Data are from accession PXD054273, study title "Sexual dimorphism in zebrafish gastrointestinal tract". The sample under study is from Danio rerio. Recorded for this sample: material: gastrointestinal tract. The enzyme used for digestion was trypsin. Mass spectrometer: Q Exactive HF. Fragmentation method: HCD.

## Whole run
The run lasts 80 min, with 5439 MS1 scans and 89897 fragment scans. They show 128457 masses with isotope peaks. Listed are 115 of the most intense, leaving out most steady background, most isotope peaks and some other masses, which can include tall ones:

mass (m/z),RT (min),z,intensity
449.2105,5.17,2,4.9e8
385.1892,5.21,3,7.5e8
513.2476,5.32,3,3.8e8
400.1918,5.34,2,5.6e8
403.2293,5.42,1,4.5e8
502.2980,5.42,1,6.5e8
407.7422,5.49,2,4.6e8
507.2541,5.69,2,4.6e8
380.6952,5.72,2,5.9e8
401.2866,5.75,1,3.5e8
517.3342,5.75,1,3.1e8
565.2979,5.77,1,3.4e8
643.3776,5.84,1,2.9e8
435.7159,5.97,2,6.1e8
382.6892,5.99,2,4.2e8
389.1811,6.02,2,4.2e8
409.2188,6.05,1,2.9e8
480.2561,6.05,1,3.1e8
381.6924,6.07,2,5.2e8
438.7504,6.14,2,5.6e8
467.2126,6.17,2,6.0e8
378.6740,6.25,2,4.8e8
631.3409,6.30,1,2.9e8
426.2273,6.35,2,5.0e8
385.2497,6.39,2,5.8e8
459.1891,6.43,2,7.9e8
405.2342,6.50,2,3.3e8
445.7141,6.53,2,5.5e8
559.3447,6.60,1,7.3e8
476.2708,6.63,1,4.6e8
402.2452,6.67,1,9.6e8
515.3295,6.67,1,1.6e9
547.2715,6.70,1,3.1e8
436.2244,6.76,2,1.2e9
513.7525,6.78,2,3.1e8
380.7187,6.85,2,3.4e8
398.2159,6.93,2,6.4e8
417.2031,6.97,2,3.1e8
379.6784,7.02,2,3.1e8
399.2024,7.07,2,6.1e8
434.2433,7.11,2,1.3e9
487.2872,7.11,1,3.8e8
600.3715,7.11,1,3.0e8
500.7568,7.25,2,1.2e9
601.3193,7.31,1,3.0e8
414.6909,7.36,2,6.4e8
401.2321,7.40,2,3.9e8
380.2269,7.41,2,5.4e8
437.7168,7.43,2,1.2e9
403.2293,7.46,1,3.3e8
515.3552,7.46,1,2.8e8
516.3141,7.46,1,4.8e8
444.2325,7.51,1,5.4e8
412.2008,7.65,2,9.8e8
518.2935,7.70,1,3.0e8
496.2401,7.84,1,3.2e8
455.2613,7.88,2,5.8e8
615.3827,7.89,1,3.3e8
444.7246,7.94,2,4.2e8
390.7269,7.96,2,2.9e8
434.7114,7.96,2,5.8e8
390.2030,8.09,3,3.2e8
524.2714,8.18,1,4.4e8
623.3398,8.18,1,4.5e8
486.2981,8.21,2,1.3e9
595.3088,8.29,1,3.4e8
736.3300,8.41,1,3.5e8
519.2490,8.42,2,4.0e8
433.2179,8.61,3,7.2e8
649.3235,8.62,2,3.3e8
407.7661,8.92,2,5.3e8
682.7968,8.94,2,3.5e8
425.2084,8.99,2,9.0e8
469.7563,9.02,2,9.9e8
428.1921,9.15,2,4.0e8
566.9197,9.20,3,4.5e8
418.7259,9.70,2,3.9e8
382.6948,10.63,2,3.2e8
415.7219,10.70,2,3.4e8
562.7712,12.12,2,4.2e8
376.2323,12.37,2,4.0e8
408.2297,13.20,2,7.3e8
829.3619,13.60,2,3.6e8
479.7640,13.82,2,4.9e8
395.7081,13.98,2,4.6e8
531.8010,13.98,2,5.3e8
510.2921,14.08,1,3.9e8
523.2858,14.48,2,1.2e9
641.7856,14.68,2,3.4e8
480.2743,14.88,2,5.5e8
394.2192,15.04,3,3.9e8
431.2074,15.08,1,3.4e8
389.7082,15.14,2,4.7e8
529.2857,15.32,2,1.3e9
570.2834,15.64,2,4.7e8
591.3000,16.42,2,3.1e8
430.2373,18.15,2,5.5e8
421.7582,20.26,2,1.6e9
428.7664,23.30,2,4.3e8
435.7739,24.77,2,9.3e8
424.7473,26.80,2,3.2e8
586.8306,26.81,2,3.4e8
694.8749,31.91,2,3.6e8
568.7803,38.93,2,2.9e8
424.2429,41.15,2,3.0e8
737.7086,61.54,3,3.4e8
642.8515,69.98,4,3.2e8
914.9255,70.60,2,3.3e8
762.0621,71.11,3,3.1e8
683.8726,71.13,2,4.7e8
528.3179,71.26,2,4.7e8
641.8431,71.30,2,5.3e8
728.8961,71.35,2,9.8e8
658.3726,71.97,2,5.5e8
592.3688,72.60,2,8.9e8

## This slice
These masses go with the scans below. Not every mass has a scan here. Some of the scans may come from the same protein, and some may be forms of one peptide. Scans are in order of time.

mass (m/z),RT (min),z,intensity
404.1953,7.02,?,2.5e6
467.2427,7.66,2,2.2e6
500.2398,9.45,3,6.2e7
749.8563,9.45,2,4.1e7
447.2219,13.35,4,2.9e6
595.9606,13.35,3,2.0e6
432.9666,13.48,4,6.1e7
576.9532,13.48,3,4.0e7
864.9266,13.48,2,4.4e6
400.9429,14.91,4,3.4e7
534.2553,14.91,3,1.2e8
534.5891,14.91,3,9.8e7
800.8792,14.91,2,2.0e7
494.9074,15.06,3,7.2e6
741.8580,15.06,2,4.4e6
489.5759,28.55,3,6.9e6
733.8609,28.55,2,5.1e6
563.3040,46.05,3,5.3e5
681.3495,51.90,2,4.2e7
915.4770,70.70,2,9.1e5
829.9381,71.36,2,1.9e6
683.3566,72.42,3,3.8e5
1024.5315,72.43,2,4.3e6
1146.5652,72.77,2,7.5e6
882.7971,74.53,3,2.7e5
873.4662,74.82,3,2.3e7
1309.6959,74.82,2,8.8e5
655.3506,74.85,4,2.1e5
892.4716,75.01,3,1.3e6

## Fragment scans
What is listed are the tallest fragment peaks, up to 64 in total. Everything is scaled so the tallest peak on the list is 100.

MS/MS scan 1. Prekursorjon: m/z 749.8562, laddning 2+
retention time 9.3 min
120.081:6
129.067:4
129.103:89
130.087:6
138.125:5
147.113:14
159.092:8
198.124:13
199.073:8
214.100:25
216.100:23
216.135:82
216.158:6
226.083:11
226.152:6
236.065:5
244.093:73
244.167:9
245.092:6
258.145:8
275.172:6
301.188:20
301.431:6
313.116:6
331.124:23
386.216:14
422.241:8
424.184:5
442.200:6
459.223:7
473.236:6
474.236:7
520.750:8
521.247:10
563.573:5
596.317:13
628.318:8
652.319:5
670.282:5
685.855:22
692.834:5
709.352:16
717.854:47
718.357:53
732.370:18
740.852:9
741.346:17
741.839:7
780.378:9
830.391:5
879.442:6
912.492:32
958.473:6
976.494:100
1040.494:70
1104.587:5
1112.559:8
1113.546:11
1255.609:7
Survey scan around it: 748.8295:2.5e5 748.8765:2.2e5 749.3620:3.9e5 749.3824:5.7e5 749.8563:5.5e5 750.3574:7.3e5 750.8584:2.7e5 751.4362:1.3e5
Labelled peaks: immonium F = 120.08, y1-H2O = 129.10, y1-NH3 = 130.09, y1 = 147.11, a2 = 216.10, b2-H2O = 226.08, b2 = 244.09, y2-NH3 = 258.15, y2 = 275.17, b3-H2O = 313.12, b3 = 331.12, y3 = 422.24, b4 = 459.22, y8++ = 520.75, y8++ isotope = 521.25, y10-CH4SO++ = 596.32, y10++ = 628.32, y11++ = 692.83, precursor-CH4SO++ = 717.85, precursor-CH4SO++ isotope = 718.36, precursor-H2O++ = 740.85, precursor-NH3++ = 741.35, y7-CH4SO = 879.44, y8-CH4SO = 976.49, y8 = 1040.49, y9-CH4SO = 1104.59, y10 = 1255.61
Peptide matches:
1) NESKPVQM[Oxidation]M[Oxidation]FQK | 99%
From: Serpin B6 (serpinb1l3, Q7T309)

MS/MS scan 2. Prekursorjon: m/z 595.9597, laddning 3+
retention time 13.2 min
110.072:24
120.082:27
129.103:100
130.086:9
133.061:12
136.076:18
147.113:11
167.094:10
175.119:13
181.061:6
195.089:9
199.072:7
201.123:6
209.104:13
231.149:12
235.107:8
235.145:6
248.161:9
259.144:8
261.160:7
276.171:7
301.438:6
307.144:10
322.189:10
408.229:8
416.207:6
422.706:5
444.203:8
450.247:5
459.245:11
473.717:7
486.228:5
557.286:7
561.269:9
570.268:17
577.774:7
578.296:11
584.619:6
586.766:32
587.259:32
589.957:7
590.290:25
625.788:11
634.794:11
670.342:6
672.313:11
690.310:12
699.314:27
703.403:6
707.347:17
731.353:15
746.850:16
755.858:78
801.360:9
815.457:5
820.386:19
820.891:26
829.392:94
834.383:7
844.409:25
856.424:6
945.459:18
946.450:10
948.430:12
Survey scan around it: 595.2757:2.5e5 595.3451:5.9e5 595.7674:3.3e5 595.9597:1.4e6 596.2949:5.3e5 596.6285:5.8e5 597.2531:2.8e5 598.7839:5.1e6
Labelled peaks: immonium H = 110.07, immonium F = 120.08, y1 = 175.12, b2-NH3 = 259.14, int FL = 261.16, b2 = 276.17, y2 = 322.19, y6++ = 422.71, y3 = 450.25, y8++ = 570.27, precursor-H2O+++ = 589.96, precursor-NH3+++ = 590.29, y9-H2O++ = 625.79, y9++ = 634.79, y10++ = 699.31, y5 = 707.35, y11-H2O++ = 746.85, y11++ = 755.86, y12-H2O++ = 820.39, y12-H2O++ isotope = 820.89, y12++ = 829.39, y6 = 844.41, y7 = 945.46
Peptide matches:
1) KFLEEH[Carbamidomethyl]THEQQFR | 85%
From: Serpin B6 (serpinb1l3, Q7T309)

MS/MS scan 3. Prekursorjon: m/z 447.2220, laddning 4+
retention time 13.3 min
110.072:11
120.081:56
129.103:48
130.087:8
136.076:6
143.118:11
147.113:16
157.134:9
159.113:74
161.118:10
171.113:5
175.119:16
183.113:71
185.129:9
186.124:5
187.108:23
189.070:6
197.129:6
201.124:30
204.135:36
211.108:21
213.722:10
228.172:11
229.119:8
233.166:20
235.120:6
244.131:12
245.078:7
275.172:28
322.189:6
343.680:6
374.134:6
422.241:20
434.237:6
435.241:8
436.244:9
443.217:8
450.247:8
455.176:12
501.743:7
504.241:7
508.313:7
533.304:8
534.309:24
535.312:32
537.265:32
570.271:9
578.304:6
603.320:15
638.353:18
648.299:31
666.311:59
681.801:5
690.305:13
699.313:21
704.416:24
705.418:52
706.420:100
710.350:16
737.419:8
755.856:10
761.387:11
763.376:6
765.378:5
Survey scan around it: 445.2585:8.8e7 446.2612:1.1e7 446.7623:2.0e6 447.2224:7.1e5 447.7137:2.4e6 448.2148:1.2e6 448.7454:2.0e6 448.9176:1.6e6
Labelled peaks: immonium H = 110.07, immonium F = 120.08, y1 = 175.12, b3-H2O++ = 186.12, y2 = 322.19, y3 = 450.25, y7++ = 501.74, y11+++ = 504.24, y8++ = 570.27, y4 = 578.30, y10-H2O++ = 690.31, y10++ = 699.31, y11++ = 755.86
Peptide matches:
1) KFLEEHTH[Carbamidomethyl]EQQFR | 25%
2) KFLEEHTHE[Carbamidomethyl]QQFR | 10%
Localization is not certain.
From: Serpin B6 (serpinb1l3, Q7T309), if the peptide is right

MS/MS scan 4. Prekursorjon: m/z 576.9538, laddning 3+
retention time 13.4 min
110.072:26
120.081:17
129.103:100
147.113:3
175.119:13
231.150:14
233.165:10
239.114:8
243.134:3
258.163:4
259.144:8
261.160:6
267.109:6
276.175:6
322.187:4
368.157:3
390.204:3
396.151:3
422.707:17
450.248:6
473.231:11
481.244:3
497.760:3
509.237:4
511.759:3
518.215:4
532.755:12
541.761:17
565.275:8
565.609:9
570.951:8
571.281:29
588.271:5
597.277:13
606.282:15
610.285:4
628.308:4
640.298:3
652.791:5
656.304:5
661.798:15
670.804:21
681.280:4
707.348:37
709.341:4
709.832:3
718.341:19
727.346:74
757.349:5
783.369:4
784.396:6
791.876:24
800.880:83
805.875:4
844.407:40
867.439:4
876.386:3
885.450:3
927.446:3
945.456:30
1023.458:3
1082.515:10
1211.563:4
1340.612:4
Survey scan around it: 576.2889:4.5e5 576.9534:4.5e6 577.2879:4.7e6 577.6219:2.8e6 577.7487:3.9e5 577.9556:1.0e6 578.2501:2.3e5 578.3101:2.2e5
Relative to scan 2, this peptide measures about 57.02 Da lighter. Shared peaks include scan 2's b2, y1, y2, y3, y5, y6, y6++ and y7. Shifted by that mass, divided by the ion's charge: scan 2's y8++ to 541.76, y9++ to 606.28, y10++ to 670.80, y11++ to 727.35, y12++ to 800.88.
Labelled peaks: immonium H = 110.07, immonium F = 120.08, y1 = 175.12, int FL-CO = 233.17, int HT = 239.11, int LE = 243.13, b2-H2O = 258.16, b2-NH3 = 259.14, int FL = 261.16, int EH = 267.11, b2 = 276.18, y2 = 322.19, int EHT = 368.16, int FLE = 390.20, int EEH = 396.15, y6++ = 422.71, y3 = 450.25, y7++ = 473.23, int LEEH = 509.24, b8++ = 511.76, y8-H2O++ = 532.76, y8++ = 541.76, precursor-H2O+++ = 570.95, precursor-NH3+++ = 571.28, y9-H2O++ = 597.28, y9++ = 606.28, y10-H2O++ = 661.80, y10++ = 670.80, y5 = 707.35, y11-H2O++ = 718.34, y11++ = 727.35, b6 = 784.40, y12-H2O++ = 791.88, y12++ = 800.88, y6 = 844.41, b7-H2O = 867.44, b7 = 885.45, y7-H2O = 927.45, y7 = 945.46, y8 = 1082.52, y9 = 1211.56, y10 = 1340.61
Peptide matches:
1) KFLEEHTHEQQFR | 99%
From: Serpin B6 (serpinb1l3, Q7T309)

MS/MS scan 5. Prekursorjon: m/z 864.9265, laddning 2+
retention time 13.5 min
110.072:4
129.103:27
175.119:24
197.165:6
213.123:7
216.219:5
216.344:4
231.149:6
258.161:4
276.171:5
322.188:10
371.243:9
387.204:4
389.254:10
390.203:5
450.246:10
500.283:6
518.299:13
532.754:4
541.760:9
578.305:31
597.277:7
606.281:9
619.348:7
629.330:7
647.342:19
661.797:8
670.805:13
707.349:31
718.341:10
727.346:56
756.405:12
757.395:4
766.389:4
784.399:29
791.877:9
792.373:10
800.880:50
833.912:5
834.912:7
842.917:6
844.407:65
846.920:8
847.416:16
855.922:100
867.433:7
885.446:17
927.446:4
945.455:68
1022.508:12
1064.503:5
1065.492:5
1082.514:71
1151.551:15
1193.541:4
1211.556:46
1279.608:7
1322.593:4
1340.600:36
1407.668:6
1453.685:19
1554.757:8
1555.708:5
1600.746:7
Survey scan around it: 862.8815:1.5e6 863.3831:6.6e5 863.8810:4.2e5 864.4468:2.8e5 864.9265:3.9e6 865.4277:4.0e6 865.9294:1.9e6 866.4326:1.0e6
Same neutral mass as scan 4, in a different charge state and at about the same time. Recurring here: scan 4's y8, y8++, y9, y9++, y10, y10++, y11++ and y12++.
Labelled peaks: immonium H = 110.07, y1 = 175.12, b2-H2O = 258.16, b2 = 276.17, y2 = 322.19, b3-H2O = 371.24, b3 = 389.25, int FLE = 390.20, y3 = 450.25, b4-H2O = 500.28, b4 = 518.30, y8-H2O++ = 532.75, y8++ = 541.76, y4 = 578.31, y9-H2O++ = 597.28, y9++ = 606.28, a5 = 619.35, b5-H2O = 629.33, b5 = 647.34, y10-H2O++ = 661.80, y10++ = 670.81, y5 = 707.35, y11-H2O++ = 718.34, y11++ = 727.35, a6 = 756.41, b6-H2O = 766.39, b6 = 784.40, y12-H2O++ = 791.88, y12-NH3++ = 792.37, y12++ = 800.88, y6 = 844.41, precursor-H2O++ = 855.92, b7-H2O = 867.43, b7 = 885.45, y7-H2O = 927.45, y7 = 945.46, b8 = 1022.51, y8-H2O = 1064.50, y8-NH3 = 1065.49, y8 = 1082.51, b9 = 1151.55, y9-H2O = 1193.54, y9 = 1211.56, b10 = 1279.61, y10-H2O = 1322.59, y10 = 1340.60, b11 = 1407.67, y11 = 1453.69, y12 = 1600.75
Peptide matches:
1) KFLEEHTHEQQFR | 99%
From: Serpin B6 (serpinb1l3, Q7T309)

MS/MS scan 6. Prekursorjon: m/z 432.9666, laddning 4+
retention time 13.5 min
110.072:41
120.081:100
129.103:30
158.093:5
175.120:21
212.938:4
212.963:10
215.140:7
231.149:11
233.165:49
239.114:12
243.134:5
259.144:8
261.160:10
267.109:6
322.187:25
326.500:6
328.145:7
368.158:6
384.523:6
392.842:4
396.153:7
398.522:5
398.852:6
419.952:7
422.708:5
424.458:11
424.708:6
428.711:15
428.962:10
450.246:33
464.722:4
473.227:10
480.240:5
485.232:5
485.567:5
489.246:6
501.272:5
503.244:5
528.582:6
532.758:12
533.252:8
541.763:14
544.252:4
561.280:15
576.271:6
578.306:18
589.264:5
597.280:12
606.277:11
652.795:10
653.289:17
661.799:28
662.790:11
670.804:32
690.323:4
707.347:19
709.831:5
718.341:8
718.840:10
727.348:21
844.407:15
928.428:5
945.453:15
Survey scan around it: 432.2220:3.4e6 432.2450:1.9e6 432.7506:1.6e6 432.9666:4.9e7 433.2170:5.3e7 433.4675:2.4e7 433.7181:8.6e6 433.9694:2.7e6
Same neutral mass as scan 5, in a different charge state and at about the same time. Shared peaks include that scan's y4, y5, y6, y7, y8++, y9++, y10++ and y11++.
Labelled peaks: immonium H = 110.07, immonium F = 120.08, y1-NH3 = 158.09, y1 = 175.12, int LE-CO = 215.14, int FL-CO = 233.17, int HT = 239.11, int LE = 243.13, b2-NH3 = 259.14, int FL = 261.16, int EH = 267.11, y2 = 322.19, int EHT = 368.16, b9+++ = 384.52, int EEH = 396.15, y6++ = 422.71, precursor-NH3++++ = 428.71, precursor-NH3++++ isotope = 428.96, y3 = 450.25, y7-NH3++ = 464.72, y7++ = 473.23, y11+++ = 485.23, y11+++ isotope = 485.57, b4-NH3 = 501.27, b8-NH3++ = 503.24, y8-H2O++ = 532.76, y8-NH3++ = 533.25, y8++ = 541.76, y4-NH3 = 561.28, y4 = 578.31, y9-H2O++ = 597.28, y9++ = 606.28, y10-H2O++ = 661.80, y10++ = 670.80, y5-NH3 = 690.32, y5 = 707.35, y11-H2O++ = 718.34, y11-NH3++ = 718.84, y11++ = 727.35, y6 = 844.41, y7-NH3 = 928.43, y7 = 945.45
Peptide matches:
1) KFLEEHTHEQQFR | 99%
From: Serpin B6 (serpinb1l3, Q7T309)

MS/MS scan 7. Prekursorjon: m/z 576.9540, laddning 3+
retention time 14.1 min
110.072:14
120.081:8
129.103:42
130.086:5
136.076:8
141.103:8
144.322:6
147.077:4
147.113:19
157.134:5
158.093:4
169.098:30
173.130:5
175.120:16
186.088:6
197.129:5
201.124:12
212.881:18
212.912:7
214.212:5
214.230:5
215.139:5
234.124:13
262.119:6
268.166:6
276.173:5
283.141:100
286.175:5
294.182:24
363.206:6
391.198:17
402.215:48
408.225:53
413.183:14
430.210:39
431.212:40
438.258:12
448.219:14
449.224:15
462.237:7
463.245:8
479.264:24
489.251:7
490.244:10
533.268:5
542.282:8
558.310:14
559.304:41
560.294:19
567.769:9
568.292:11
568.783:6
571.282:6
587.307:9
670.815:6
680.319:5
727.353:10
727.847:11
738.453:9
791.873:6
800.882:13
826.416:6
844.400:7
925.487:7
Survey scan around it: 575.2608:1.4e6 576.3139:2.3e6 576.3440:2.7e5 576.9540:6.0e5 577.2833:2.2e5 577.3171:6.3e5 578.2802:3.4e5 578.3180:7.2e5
Same precursor as scan 4. Shared peaks include scan 4's b2, y1, y6, y10++, y11++ and y12++.
Labelled peaks: immonium H = 110.07, immonium F = 120.08, y1-NH3 = 158.09, y1 = 175.12, b2 = 276.17, y4-H2O = 560.29, b9-NH3++ = 567.77, precursor-NH3+++ = 571.28, y10++ = 670.82, y11++ = 727.35, y12-H2O++ = 791.87, y12++ = 800.88, y6-H2O = 826.42, y6 = 844.40
Peptide matches:
1) KFLEEHTHEQQFR | 90%
From: Serpin B6 (serpinb1l3, Q7T309)

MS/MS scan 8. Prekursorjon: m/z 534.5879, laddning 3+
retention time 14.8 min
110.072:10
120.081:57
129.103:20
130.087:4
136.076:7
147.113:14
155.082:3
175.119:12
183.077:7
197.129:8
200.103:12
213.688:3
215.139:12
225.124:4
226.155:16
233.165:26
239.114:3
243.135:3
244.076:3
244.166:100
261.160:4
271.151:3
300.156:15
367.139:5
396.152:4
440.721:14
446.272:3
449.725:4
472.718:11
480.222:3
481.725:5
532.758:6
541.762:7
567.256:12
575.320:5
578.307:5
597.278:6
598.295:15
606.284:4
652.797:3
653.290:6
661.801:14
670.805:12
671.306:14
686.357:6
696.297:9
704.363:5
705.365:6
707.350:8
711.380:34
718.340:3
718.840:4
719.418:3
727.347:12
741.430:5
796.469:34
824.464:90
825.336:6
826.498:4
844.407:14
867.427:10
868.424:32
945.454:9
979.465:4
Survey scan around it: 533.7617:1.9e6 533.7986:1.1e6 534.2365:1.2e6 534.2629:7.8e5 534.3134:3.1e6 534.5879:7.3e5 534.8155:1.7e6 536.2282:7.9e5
Labelled peaks: immonium H = 110.07, immonium F = 120.08, y1 = 175.12, a2 = 233.17, b2 = 261.16, int EEH = 396.15, y8-H2O++ = 532.76, y8++ = 541.76, b9-H2O++ = 567.26, y4 = 578.31, y9-H2O++ = 597.28, y9++ = 606.28, y10-H2O++ = 661.80, y10++ = 670.81, y10++ isotope = 671.31, y5 = 707.35, y11-H2O++ = 718.34, y11-NH3++ = 718.84, y11++ = 727.35, y6 = 844.41, y7 = 945.45
Peptide matches:
1) FLEEHTHEQQFR with an M+1 precursor | 99%
From: Serpin B6 (serpinb1l3, Q7T309)

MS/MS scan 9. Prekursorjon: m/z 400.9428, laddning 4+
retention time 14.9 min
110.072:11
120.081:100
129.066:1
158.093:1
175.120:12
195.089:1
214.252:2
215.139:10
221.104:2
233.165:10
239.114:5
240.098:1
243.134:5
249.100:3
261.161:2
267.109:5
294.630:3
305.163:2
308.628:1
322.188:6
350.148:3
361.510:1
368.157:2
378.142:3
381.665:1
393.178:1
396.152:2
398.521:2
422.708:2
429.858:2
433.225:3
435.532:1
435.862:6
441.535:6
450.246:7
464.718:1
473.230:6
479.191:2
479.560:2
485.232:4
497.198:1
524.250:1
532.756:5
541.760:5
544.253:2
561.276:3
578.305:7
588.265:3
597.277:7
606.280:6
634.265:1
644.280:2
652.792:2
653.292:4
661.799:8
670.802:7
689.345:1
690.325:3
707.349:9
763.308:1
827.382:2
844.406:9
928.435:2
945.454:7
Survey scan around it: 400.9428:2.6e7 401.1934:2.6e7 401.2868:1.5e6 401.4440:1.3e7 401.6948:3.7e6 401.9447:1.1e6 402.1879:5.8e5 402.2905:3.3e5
Against scan 6, the neutral mass is about 128.10 Da lighter. The peaks in common include scan 6's y6, y6++, y7, y7++, y8++, y9++, y10++ and y11+++.
Labelled peaks: immonium H = 110.07, immonium F = 120.08, y1-NH3 = 158.09, y1 = 175.12, int LE-CO = 215.14, int HT-H2O = 221.10, a2 = 233.17, int HT = 239.11, int LE = 243.13, int EH-H2O = 249.10, b2 = 261.16, int EH = 267.11, y2-NH3 = 305.16, y2 = 322.19, int EHT-H2O = 350.15, y8+++ = 361.51, int EHT = 368.16, int EEH-H2O = 378.14, int EEH = 396.15, y6++ = 422.71, y3-NH3 = 433.23, y3 = 450.25, y7-NH3++ = 464.72, y7++ = 473.23, y11+++ = 485.23, int EEHT = 497.20, y8-H2O++ = 532.76, y8++ = 541.76, y4-NH3 = 561.28, y4 = 578.31, y9-H2O++ = 597.28, y9++ = 606.28, y10-H2O++ = 661.80, y10++ = 670.80, y5-H2O = 689.35, y5-NH3 = 690.33, y5 = 707.35, y6-NH3 = 827.38, y6 = 844.41, y7-NH3 = 928.44, y7 = 945.45
Peptide matches:
1) FLEEHTHEQQFR | 99%
From: Serpin B6 (serpinb1l3, Q7T309)

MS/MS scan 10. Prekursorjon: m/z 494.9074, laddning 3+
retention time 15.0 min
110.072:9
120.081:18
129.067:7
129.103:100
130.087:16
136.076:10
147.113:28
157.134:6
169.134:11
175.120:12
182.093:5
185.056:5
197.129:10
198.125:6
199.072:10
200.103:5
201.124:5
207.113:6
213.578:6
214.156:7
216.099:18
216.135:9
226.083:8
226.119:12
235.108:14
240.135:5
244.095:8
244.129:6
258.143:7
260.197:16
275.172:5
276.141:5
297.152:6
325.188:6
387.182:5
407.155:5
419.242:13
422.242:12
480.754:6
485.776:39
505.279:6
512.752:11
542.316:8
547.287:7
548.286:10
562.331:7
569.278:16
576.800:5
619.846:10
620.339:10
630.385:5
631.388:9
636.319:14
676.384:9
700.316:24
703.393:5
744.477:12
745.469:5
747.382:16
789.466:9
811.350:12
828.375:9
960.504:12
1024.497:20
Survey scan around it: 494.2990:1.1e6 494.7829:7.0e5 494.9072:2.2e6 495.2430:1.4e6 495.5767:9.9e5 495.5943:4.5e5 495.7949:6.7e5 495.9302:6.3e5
Compared with scan 1, this peptide measures about 16.00 Da lighter. Recurring here: scan 1's b2, y1, y2 and y3. Shifted by that mass, divided by the ion's charge: scan 1's y8 to 1024.50, y8++ to 512.75.
Labelled peaks: immonium F = 120.08, y1-H2O = 129.10, y1-NH3 = 130.09, y1 = 147.11, a2 = 216.10, b2-H2O = 226.08, b2 = 244.10, y2-NH3 = 258.14, y2 = 275.17, int PVQ = 325.19, y3 = 422.24, y8-CH4SO++ = 480.75, y4-CH4SO = 505.28, y8++ = 512.75, y4 = 569.28, y9++ = 576.80, y5-CH4SO = 636.32, y5 = 700.32, y6-NH3 = 811.35, y6 = 828.38, y8-CH4SO = 960.50, y8 = 1024.50
Peptide matches:
1) NESKPVQMM[Oxidation]FQK | 95%
From: Serpin B6 (serpinb1l3, Q7T309)
Probably mixed in: QALKEPFR, 2+, precursor 494.78. Ions: y1 = 175.12, b2 = 200.10, y3 = 419.24, y4 = 548.29, y5 = 676.38, y6 = 789.47

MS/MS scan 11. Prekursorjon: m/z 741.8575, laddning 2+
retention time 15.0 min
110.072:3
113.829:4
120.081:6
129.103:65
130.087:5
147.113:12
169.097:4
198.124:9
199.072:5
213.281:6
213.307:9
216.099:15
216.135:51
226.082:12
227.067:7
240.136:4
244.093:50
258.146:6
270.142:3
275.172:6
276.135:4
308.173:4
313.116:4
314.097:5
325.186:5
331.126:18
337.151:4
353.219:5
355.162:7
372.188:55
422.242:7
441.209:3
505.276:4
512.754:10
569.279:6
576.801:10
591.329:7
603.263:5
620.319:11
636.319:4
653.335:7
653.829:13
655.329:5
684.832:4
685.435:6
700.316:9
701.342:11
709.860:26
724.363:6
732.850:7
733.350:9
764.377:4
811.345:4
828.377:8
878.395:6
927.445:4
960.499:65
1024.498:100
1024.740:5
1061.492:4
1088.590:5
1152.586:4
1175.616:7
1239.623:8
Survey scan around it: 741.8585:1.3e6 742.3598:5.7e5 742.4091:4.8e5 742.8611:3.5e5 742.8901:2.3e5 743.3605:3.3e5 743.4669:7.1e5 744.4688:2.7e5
Same neutral mass as scan 10, in a different charge state and at about the same time. Recurring here: scan 10's y2, y3, y4, y5, y6, y8, y8++ and y9++.
Labelled peaks: immonium F = 120.08, y1-H2O = 129.10, y1-NH3 = 130.09, y1 = 147.11, int SK-H2O = 198.12, a2 = 216.10, int SK = 216.14, b2-H2O = 226.08, b2-NH3 = 227.07, b2 = 244.09, y2-NH3 = 258.15, y2 = 275.17, int FQ = 276.14, b3-H2O = 313.12, b3-NH3 = 314.10, int PVQ = 325.19, b3 = 331.13, y3 = 422.24, b4-H2O = 441.21, y4-CH4SO = 505.28, y8++ = 512.75, y4 = 569.28, y9++ = 576.80, int PVQMM[Oxidation] = 603.26, y10++ = 620.32, y5-CH4SO = 636.32, y11++ = 684.83, y5 = 700.32, precursor-CH4SO++ = 709.86, precursor-H2O++ = 732.85, precursor-NH3++ = 733.35, y6-CH4SO = 764.38, y6-NH3 = 811.35, y6 = 828.38, y7 = 927.45, y8-CH4SO = 960.50, y8 = 1024.50, y9-CH4SO = 1088.59, y9 = 1152.59, y10 = 1239.62
Peptide matches:
1) NESKPVQMM[Oxidation]FQK | 95%
2) NESKPVQM[Oxidation]MFQK | 5%
Localization is not certain.
From: Serpin B6 (serpinb1l3, Q7T309)

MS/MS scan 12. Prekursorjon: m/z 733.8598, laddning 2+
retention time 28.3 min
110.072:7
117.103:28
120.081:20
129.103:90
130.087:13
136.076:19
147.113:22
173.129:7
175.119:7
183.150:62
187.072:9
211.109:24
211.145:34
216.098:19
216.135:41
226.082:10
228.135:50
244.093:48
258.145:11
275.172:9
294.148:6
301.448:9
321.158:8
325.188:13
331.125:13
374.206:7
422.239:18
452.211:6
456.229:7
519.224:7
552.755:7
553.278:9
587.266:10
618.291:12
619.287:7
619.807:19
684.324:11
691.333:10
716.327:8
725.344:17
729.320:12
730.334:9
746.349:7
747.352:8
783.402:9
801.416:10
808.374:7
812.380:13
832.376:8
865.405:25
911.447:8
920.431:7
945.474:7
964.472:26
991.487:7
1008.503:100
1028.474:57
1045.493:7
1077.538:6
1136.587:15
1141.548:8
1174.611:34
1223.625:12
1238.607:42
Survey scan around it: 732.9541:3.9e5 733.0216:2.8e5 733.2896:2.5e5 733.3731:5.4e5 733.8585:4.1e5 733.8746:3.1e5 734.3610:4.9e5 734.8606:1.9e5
Against scan 10, this peptide measures about 16.00 Da lighter. The peaks in common include scan 10's b2, y1, y2 and y3. Shifted by that mass: scan 10's y4 to 553.28, y5 to 684.32, y6 to 812.38, y8 to 1008.50.
Labelled peaks: immonium F = 120.08, y1-H2O = 129.10, y1-NH3 = 130.09, y1 = 147.11, a2 = 216.10, b2-H2O = 226.08, b2 = 244.09, y2-NH3 = 258.15, y2 = 275.17, int PVQ = 325.19, b3 = 331.13, y3 = 422.24, y7++ = 456.23, y4 = 553.28, int PVQMM = 587.27, y5 = 684.32, precursor-NH3++ = 725.34, b7 = 783.40, y6 = 812.38, y7 = 911.45, y8-NH3 = 991.49, y8 = 1008.50, b9 = 1045.49, y9 = 1136.59, y10 = 1223.63
Peptide matches:
1) NESKPVQMMFQK | 99%
From: Serpin B6 (serpinb1l3, Q7T309)

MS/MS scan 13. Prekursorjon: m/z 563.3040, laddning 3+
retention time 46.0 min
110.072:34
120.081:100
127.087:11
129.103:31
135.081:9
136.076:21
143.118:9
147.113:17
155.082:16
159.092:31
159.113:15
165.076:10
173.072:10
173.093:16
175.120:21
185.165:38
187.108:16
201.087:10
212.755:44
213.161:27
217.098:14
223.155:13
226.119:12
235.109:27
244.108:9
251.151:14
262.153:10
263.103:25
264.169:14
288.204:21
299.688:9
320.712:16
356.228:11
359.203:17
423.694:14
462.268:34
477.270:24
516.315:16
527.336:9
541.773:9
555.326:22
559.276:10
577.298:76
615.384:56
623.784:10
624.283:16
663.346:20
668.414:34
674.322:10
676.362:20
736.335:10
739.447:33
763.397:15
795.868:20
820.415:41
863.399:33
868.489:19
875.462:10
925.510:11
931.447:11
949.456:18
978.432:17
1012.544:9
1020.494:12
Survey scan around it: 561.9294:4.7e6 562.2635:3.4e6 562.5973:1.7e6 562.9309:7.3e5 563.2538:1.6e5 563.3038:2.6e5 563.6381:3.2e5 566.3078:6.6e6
Labelled peaks: b2-NH3++ = 127.09, y1 = 175.12, y2 = 262.15, y4 = 462.27, b4 = 555.33, y5 = 577.30, b5 = 668.41, y6 = 676.36, b6 = 739.45, y7 = 763.40, y8 = 820.42, b7 = 868.49, b8 = 925.51, y9-H2O = 931.45, y9 = 949.46, b9 = 1012.54, y10 = 1020.49
Peptide matches:
1) IRD[Carbamidomethyl]LLAEGSVDSLSR | 60%
2) [Carbamidomethyl]-IRDLLAEGSVDSLSR | 10%
Localization is not certain.
From: Serpin B6 (serpinb1l3, Q7T309), if the peptide is right

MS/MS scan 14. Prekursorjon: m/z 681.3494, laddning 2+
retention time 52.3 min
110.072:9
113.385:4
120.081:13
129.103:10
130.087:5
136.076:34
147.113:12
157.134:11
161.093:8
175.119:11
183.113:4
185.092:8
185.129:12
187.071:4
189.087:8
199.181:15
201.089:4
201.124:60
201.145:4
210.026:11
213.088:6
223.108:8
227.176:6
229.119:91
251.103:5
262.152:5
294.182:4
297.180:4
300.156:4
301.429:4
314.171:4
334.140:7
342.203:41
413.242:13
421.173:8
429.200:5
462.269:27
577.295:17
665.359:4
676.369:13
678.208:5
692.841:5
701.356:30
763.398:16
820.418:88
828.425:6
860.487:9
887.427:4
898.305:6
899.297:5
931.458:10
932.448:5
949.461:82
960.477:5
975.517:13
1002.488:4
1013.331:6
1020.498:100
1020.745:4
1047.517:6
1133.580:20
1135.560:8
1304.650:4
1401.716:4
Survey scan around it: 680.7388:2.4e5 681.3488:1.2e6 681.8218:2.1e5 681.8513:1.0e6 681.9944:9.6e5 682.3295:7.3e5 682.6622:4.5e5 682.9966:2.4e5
Labelled peaks: int LA-CO = 157.13, y1 = 175.12, int LA = 185.13, int EG = 187.07, int LL-CO = 199.18, int AE = 201.09, a2 = 201.12, int LL = 227.18, b2 = 229.12, y2 = 262.15, int LAE = 314.17, b3 = 342.20, b4 = 413.24, y4 = 462.27, y5 = 577.30, y6 = 676.37, y7 = 763.40, y8 = 820.42, y9-H2O = 931.46, y9 = 949.46, y10-H2O = 1002.49, y10 = 1020.50, y11 = 1133.58
Peptide matches:
1) DLLAEGSVDSLSR | 99%
From: Serpin B6 (serpinb1l3, Q7T309)

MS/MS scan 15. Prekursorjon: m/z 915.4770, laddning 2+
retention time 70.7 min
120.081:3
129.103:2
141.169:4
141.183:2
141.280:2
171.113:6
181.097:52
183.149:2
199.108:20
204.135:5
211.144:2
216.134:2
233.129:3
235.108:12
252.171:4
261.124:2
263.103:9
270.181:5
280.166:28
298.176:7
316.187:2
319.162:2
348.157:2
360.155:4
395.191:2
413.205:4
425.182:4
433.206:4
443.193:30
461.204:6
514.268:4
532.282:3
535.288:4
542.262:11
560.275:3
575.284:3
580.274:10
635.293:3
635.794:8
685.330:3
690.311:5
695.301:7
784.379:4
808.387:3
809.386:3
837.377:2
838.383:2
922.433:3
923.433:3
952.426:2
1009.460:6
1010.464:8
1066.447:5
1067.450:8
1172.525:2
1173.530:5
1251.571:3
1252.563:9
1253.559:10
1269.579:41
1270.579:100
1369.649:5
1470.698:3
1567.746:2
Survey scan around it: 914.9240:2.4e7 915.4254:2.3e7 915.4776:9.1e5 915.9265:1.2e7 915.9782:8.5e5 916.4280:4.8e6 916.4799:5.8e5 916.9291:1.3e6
Labelled peaks: none made
Peptide matches: not identified

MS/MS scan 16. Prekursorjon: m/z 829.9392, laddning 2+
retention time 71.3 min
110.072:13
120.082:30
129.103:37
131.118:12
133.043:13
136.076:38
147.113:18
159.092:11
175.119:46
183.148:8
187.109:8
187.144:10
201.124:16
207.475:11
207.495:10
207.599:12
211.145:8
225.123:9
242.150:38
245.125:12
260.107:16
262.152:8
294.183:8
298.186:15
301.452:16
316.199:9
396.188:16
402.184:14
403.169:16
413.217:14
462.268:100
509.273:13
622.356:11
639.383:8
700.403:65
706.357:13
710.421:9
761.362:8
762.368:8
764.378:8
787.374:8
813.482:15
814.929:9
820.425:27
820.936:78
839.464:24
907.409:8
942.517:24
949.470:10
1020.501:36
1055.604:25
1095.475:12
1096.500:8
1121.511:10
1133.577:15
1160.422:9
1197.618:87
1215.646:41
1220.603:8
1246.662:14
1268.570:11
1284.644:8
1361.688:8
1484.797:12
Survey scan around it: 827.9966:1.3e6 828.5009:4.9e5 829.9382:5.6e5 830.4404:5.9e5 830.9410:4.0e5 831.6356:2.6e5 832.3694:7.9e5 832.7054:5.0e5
Compared with scan 14, this peptide measures about 297.18 Da heavier. Recurring here: that scan's y1, y2, y4, y8, y9, y10 and y11. Moved by the same mass: that scan's b3 to 639.38 (b5 here), b4 to 710.42 (b6 here).
Labelled peaks: y1 = 175.12, int SV = 187.11, int SL = 201.12, y2-NH3 = 245.13, y2 = 262.15, b2 = 298.19, b3-NH3 = 396.19, b3 = 413.22, y4 = 462.27, b4-NH3 = 509.27, b5-NH3 = 622.36, b5 = 639.38, b6 = 710.42, y8 = 820.43, precursor-H2O++ = 820.94, b7 = 839.46, y9 = 949.47, y10 = 1020.50, y11 = 1133.58, b11 = 1197.62, y12 = 1246.66, b12 = 1284.64, y13 = 1361.69
Peptide matches:
1) [Formyl]-IRDLLAEGSVDSLSR | 80%
From: Serpin B6 (serpinb1l3, Q7T309), if the peptide is right

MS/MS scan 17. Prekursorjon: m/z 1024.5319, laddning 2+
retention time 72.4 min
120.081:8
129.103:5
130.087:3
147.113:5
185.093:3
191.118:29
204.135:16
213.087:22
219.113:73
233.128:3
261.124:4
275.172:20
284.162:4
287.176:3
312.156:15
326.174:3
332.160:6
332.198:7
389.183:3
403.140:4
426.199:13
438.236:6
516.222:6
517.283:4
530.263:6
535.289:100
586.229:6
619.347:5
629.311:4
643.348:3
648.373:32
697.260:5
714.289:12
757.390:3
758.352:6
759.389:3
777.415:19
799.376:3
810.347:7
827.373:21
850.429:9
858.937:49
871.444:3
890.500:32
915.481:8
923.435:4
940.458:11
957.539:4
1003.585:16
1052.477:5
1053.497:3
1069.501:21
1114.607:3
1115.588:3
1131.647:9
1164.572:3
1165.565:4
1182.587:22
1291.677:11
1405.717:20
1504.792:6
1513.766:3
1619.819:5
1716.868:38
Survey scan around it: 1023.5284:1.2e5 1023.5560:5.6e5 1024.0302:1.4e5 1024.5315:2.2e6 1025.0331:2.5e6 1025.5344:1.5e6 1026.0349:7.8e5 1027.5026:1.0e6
Labelled peaks: immonium F = 120.08, y1-H2O = 129.10, y1-NH3 = 130.09, y1 = 147.11, int PD-CO = 185.09, a2 = 191.12, y2 = 204.14, int PD = 213.09, b2 = 219.11, int PY-CO = 233.13, int PY = 261.12, y3 = 275.17, int PDV = 312.16, int IPD = 326.17, int PYA = 332.16, b3 = 332.20, int PYAG = 389.18, int NC[Carbamidomethyl]Q = 403.14, int PDVN = 426.20, y4 = 438.24, int NC[Carbamidomethyl]QI = 516.22, y5 = 535.29, int PDVNC[Carbamidomethyl] = 586.23, b6 = 643.35, y6 = 648.37, int PDVNC[Carbamidomethyl]Q = 714.29, b7 = 757.39, y7 = 777.42, y15-NH3++ = 850.43, y15++ = 858.94, y8 = 890.50, y16++ = 915.48, y9 = 1003.59, y10 = 1131.65, y11 = 1291.68, y12 = 1405.72, y13 = 1504.79, b13 = 1513.77, y14 = 1619.82, y15 = 1716.87
Peptide matches:
1) AFIPDVNC[Carbamidomethyl]QILELPYAGK | 99%
From: Serpin B6 (serpinb1l3, Q7T309)

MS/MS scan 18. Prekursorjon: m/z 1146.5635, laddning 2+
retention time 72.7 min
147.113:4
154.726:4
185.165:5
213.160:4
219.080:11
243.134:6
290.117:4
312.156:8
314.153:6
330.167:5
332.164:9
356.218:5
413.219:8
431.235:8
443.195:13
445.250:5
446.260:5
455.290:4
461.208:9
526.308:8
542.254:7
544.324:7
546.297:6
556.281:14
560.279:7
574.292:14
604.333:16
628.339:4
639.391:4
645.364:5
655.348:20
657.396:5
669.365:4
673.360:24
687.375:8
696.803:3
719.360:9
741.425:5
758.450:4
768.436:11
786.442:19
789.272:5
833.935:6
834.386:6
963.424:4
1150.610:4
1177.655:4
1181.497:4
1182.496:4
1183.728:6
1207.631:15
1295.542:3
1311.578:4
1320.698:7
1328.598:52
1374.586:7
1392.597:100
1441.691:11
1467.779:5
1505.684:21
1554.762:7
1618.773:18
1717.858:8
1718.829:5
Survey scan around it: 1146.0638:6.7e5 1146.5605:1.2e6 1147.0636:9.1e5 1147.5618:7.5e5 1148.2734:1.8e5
Labelled peaks: y1 = 147.11, int LV-CO = 185.17, int LV = 213.16, int SM = 219.08, b2 = 243.13, b3-H2O = 312.16, int LSM-H2O = 314.15, b3 = 330.17, int LSM = 332.16, int SMLV = 431.24, b4-H2O = 443.20, int LSML = 445.25, y4 = 446.26, b4 = 461.21, a5 = 546.30, b5-H2O = 556.28, b5 = 574.29, y6 = 604.33, a6 = 645.36, b6-H2O = 655.35, b6 = 673.36, y13++ = 696.80, y7 = 719.36, a7 = 758.45, b7-H2O = 768.44, b7 = 786.44, y8 = 834.39, y9 = 963.42, y11 = 1181.50, y11 isotope = 1182.50, y12 = 1295.54, y13-CH4SO = 1328.60, y13-H2O = 1374.59, y13 = 1392.60, y14-CH4SO = 1441.69, y14 = 1505.68, b14-H2O = 1554.76, y15 = 1618.77
Peptide matches:
1) ELSMLVLLPNAM[Oxidation]EDDGTGLEK with an M+1 precursor | 99%
From: Serpin B6 (serpinb1l3, Q7T309)

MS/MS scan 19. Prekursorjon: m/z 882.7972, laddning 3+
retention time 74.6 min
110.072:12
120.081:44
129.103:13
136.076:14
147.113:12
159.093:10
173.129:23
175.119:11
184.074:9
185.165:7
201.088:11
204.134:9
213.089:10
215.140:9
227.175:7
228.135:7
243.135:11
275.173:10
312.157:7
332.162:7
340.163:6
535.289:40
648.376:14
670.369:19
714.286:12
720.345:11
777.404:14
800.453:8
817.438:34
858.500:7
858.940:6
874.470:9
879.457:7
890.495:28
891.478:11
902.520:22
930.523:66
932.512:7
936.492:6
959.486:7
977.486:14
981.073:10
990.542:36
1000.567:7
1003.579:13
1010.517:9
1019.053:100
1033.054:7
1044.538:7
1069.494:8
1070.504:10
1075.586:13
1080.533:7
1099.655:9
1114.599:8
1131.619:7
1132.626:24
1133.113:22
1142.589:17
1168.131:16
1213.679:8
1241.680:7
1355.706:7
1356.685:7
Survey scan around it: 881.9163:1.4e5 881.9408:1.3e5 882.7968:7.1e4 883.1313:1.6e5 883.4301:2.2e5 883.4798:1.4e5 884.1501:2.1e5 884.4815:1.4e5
Labelled peaks: immonium F = 120.08, y1-H2O = 129.10, immonium Y = 136.08, y1 = 147.11, y2 = 204.13, y3 = 275.17, int PDV = 312.16, int PYA = 332.16, y5 = 535.29, y6 = 648.38, b6 = 670.37, int PDVNC[Carbamidomethyl]Q = 714.29, y7 = 777.40, b7 = 817.44, y15++ = 858.94, y8 = 890.50, b8 = 930.52, y9 = 1003.58, y10-NH3 = 1114.60, y10 = 1131.62, b10 = 1142.59, a11 = 1213.68, b11 = 1241.68, b12 = 1355.71
Peptide matches:
1) [Formyl]-GRFPLAFIPDVNC[Carbamidomethyl]QILELPYAGK | 30%
From: Serpin B6 (serpinb1l3, Q7T309), if the peptide is right

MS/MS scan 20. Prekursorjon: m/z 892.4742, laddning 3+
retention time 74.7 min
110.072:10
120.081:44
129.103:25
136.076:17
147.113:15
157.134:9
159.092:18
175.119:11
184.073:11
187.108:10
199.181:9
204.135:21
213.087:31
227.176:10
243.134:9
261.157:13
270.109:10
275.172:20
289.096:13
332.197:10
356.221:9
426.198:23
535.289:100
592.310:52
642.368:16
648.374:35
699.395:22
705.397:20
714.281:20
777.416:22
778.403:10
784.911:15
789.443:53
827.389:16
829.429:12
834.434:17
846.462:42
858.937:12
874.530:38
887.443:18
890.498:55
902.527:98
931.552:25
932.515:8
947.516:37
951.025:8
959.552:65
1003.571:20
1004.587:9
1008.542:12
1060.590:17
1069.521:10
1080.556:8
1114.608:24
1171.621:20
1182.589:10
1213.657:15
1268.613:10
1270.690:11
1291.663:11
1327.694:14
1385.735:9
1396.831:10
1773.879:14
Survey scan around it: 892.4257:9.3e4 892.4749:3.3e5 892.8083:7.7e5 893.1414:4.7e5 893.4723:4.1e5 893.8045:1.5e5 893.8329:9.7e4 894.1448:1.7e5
Compared with scan 17, this peptide measures about 627.35 Da heavier. The peaks in common include that scan's y2, y3, y5, y6, y7, y8, y9 and y11. Shifted by that mass: that scan's b6 to 1270.69 (b11 here).
Labelled peaks: immonium F = 120.08, y1-H2O = 129.10, immonium Y = 136.08, y1 = 147.11, y2-NH3 = 187.11, int IL-CO = 199.18, y2 = 204.14, int IL = 227.18, int LE = 243.13, int PD[Carbamidomethyl] = 270.11, y3 = 275.17, int C[Carbamidomethyl]Q = 289.10, int LAF = 332.20, int ILE = 356.22, y5 = 535.29, b6 = 642.37, y6 = 648.37, y7 = 777.42, b7 = 789.44, a8 = 874.53, y15++ = 887.44, y8 = 890.50, b8 = 902.53, y9 = 1003.57, y10-NH3 = 1114.61, b10 = 1171.62, b11 = 1270.69, y11 = 1291.66, y15 = 1773.88
Peptide matches:
1) GRFPLAFIPD[Carbamidomethyl]VNC[Carbamidomethyl]QILELPYAGK | 60%
2) [Carbamidomethyl]-GRFPLAFIPDVNC[Carbamidomethyl]QILELPYAGK | 5%
Localization is not certain.
From: Serpin B6 (serpinb1l3, Q7T309), if the peptide is right

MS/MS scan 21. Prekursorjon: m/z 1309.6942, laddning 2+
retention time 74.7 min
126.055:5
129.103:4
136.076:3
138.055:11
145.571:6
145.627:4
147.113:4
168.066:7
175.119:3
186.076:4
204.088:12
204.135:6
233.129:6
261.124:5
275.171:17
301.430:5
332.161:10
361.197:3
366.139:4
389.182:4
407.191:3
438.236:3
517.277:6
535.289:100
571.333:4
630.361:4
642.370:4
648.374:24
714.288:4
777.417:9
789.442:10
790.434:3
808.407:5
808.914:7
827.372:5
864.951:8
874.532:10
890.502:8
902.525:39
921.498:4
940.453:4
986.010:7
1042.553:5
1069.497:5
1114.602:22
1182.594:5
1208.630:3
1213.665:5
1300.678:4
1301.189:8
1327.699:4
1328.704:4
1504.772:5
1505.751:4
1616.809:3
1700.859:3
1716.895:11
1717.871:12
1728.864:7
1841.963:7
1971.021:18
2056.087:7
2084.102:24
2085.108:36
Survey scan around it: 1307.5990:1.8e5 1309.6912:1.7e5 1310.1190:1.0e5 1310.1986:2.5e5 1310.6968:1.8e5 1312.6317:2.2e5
Relative to scan 17, the neutral mass is about 570.32 Da heavier. Recurring here: that scan's y2, y3, y4, y5, y6, y7, y8 and y13. Moved by the same mass: that scan's b2 to 789.44 (b7 here), b3 to 902.53 (b8 here), b6 to 1213.67 (b11 here), b7 to 1327.70 (b12 here), b13 to 2084.10 (b18 here).
Labelled peaks: y1-H2O = 129.10, immonium Y = 136.08, y1 = 147.11, y2 = 204.14, int PY-CO = 233.13, int PY = 261.12, y3 = 275.17, int PYA = 332.16, b3 = 361.20, int PYAG = 389.18, y4 = 438.24, y5 = 535.29, b5 = 571.33, b6 = 642.37, y6 = 648.37, int PDVNC[Carbamidomethyl]Q = 714.29, y7 = 777.42, b7 = 789.44, b14++ = 808.41, b14++ isotope = 808.91, b15++ = 864.95, a8 = 874.53, y8 = 890.50, b8 = 902.53, b16++ = 921.50, b17++ = 986.01, b18++ = 1042.55, b10 = 1114.60, b11 = 1213.67, precursor-H2O++ = 1300.68, precursor-NH3++ = 1301.19, b12 = 1327.70, b12 isotope = 1328.70, y13 = 1504.77, b15 = 1728.86, b16 = 1841.96, b17 = 1971.02, b18 = 2084.10, b18 isotope = 2085.11
Peptide matches:
1) GRFPLAFIPDVNC[Carbamidomethyl]QILELPYAGK | 99%
From: Serpin B6 (serpinb1l3, Q7T309)

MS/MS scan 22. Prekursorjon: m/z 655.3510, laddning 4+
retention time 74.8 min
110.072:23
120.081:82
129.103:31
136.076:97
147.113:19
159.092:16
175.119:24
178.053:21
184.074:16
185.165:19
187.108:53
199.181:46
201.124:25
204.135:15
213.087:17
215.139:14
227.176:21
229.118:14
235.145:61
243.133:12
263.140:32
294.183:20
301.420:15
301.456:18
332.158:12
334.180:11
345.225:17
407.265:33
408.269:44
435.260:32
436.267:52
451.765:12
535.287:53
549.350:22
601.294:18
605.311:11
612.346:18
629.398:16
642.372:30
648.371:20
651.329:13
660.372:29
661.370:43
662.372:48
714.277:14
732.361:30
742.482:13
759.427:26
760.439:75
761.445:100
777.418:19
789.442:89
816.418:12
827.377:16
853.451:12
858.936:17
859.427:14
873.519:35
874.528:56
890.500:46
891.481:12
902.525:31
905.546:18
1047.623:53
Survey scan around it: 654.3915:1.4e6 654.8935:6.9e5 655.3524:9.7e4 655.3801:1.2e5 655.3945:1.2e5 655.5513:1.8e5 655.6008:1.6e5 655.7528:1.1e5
The same neutral mass as scan 21, at another charge and at about the same time. Recurring here: that scan's b7, b8, y1, y2, y5, y6, y7 and y8.
Labelled peaks: immonium F = 120.08, y1-H2O = 129.10, immonium Y = 136.08, y1 = 147.11, y2-NH3 = 187.11, y2 = 204.14, int PYA = 332.16, b8++ = 451.77, y5 = 535.29, b6 = 642.37, y6 = 648.37, a7 = 761.45, y7 = 777.42, b7 = 789.44, y15++ = 858.94, a8 = 874.53, y8 = 890.50, b8 = 902.53
Peptide matches:
1) GRFPLAFIPDVNC[Carbamidomethyl]QILELPYAGK | 90%
From: Serpin B6 (serpinb1l3, Q7T309)
Probably mixed in: YVAAYLLAALGGK, 2+, precursor 655.38. Ions: b2 = 263.14, y7 = 629.40, y8 = 742.48, y9 = 905.55, y11 = 1047.62

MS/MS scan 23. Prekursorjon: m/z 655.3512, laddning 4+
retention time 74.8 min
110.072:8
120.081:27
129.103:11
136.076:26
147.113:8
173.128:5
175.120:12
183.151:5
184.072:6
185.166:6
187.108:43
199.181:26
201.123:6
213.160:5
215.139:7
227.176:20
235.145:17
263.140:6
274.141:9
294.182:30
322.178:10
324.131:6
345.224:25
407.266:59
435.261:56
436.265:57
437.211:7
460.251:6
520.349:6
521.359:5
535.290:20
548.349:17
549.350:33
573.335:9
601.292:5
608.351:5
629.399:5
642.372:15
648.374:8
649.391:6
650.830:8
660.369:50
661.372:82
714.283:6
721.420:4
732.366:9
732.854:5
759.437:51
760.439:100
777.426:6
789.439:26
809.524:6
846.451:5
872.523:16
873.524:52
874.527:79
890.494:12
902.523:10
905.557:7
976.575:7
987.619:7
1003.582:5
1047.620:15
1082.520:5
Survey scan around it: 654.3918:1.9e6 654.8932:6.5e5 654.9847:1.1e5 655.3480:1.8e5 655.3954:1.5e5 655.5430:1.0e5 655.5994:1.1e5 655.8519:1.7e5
Same precursor as scan 22 and at about the same time. Shared peaks include that scan's b6, b7, b8, y1, y5, y6 and y8.
Labelled peaks: immonium F = 120.08, y1-H2O = 129.10, immonium Y = 136.08, y1 = 147.11, y2-NH3 = 187.11, y5 = 535.29, b6 = 642.37, y6 = 648.37, b7 = 789.44, a8 = 874.53, y8 = 890.49, b8 = 902.52, y9 = 1003.58
Peptide matches:
1) GRFPLAFIPDVNC[Carbamidomethyl]QILELPYAGK | 90%
From: Serpin B6 (serpinb1l3, Q7T309)

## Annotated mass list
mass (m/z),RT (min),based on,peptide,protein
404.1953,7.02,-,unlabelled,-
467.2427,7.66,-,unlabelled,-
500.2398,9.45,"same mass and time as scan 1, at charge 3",NESKPVQM[Oxidation]M[Oxidation]FQK,serpinb1l3
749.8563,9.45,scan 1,NESKPVQM[Oxidation]M[Oxidation]FQK,serpinb1l3
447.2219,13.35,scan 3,KFLEEHTH[Carbamidomethyl]EQQFR (only a guess),"serpinb1l3, if the peptide is right"
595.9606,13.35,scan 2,KFLEEH[Carbamidomethyl]THEQQFR,serpinb1l3
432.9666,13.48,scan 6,KFLEEHTHEQQFR,serpinb1l3
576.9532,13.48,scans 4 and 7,KFLEEHTHEQQFR,serpinb1l3
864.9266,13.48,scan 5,KFLEEHTHEQQFR,serpinb1l3
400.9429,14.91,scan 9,FLEEHTHEQQFR,serpinb1l3
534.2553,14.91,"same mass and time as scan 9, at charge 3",FLEEHTHEQQFR,serpinb1l3
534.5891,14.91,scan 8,FLEEHTHEQQFR with an M+1 precursor,serpinb1l3
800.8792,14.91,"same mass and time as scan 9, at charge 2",FLEEHTHEQQFR,serpinb1l3
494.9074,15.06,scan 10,NESKPVQMM[Oxidation]FQK,serpinb1l3
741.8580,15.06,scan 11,NESKPVQMM[Oxidation]FQK (site uncertain),serpinb1l3
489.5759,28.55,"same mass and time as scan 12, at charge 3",NESKPVQMMFQK,serpinb1l3
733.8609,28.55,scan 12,NESKPVQMMFQK,serpinb1l3
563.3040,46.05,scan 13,IRD[Carbamidomethyl]LLAEGSVDSLSR (uncertain),"serpinb1l3, if the peptide is right"
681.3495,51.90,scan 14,DLLAEGSVDSLSR,serpinb1l3
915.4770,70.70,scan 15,unlabelled,-
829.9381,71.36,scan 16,[Formyl]-IRDLLAEGSVDSLSR (uncertain),"serpinb1l3, if the peptide is right"
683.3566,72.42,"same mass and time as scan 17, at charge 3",AFIPDVNC[Carbamidomethyl]QILELPYAGK,serpinb1l3
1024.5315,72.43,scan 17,AFIPDVNC[Carbamidomethyl]QILELPYAGK,serpinb1l3
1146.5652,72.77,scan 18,ELSMLVLLPNAM[Oxidation]EDDGTGLEK with an M+1 precursor,serpinb1l3
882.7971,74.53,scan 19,[Formyl]-GRFPLAFIPDVNC[Carbamidomethyl]QILELPYAGK (only a guess),"serpinb1l3, if the peptide is right"
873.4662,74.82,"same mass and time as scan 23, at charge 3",GRFPLAFIPDVNC[Carbamidomethyl]QILELPYAGK,serpinb1l3
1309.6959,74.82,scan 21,GRFPLAFIPDVNC[Carbamidomethyl]QILELPYAGK,serpinb1l3
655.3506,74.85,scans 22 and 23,GRFPLAFIPDVNC[Carbamidomethyl]QILELPYAGK,serpinb1l3
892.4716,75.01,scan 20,GRFPLAFIPD[Carbamidomethyl]VNC[Carbamidomethyl]QILELPYAGK (uncertain),"serpinb1l3, if the peptide is right"

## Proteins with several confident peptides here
- Scans 1, 2, 4, 5, 6, 7, 8, 9, 10, 11, 12, 14, 17, 18, 21, 22 and 23: 7 peptides of Serpin B6 (serpinb1l3, Q7T309). These scans cover residues 147-159, 175-187 and 191-246 of its 380 residues. Scans 3, 13, 16, 19 and 20 may belong here too.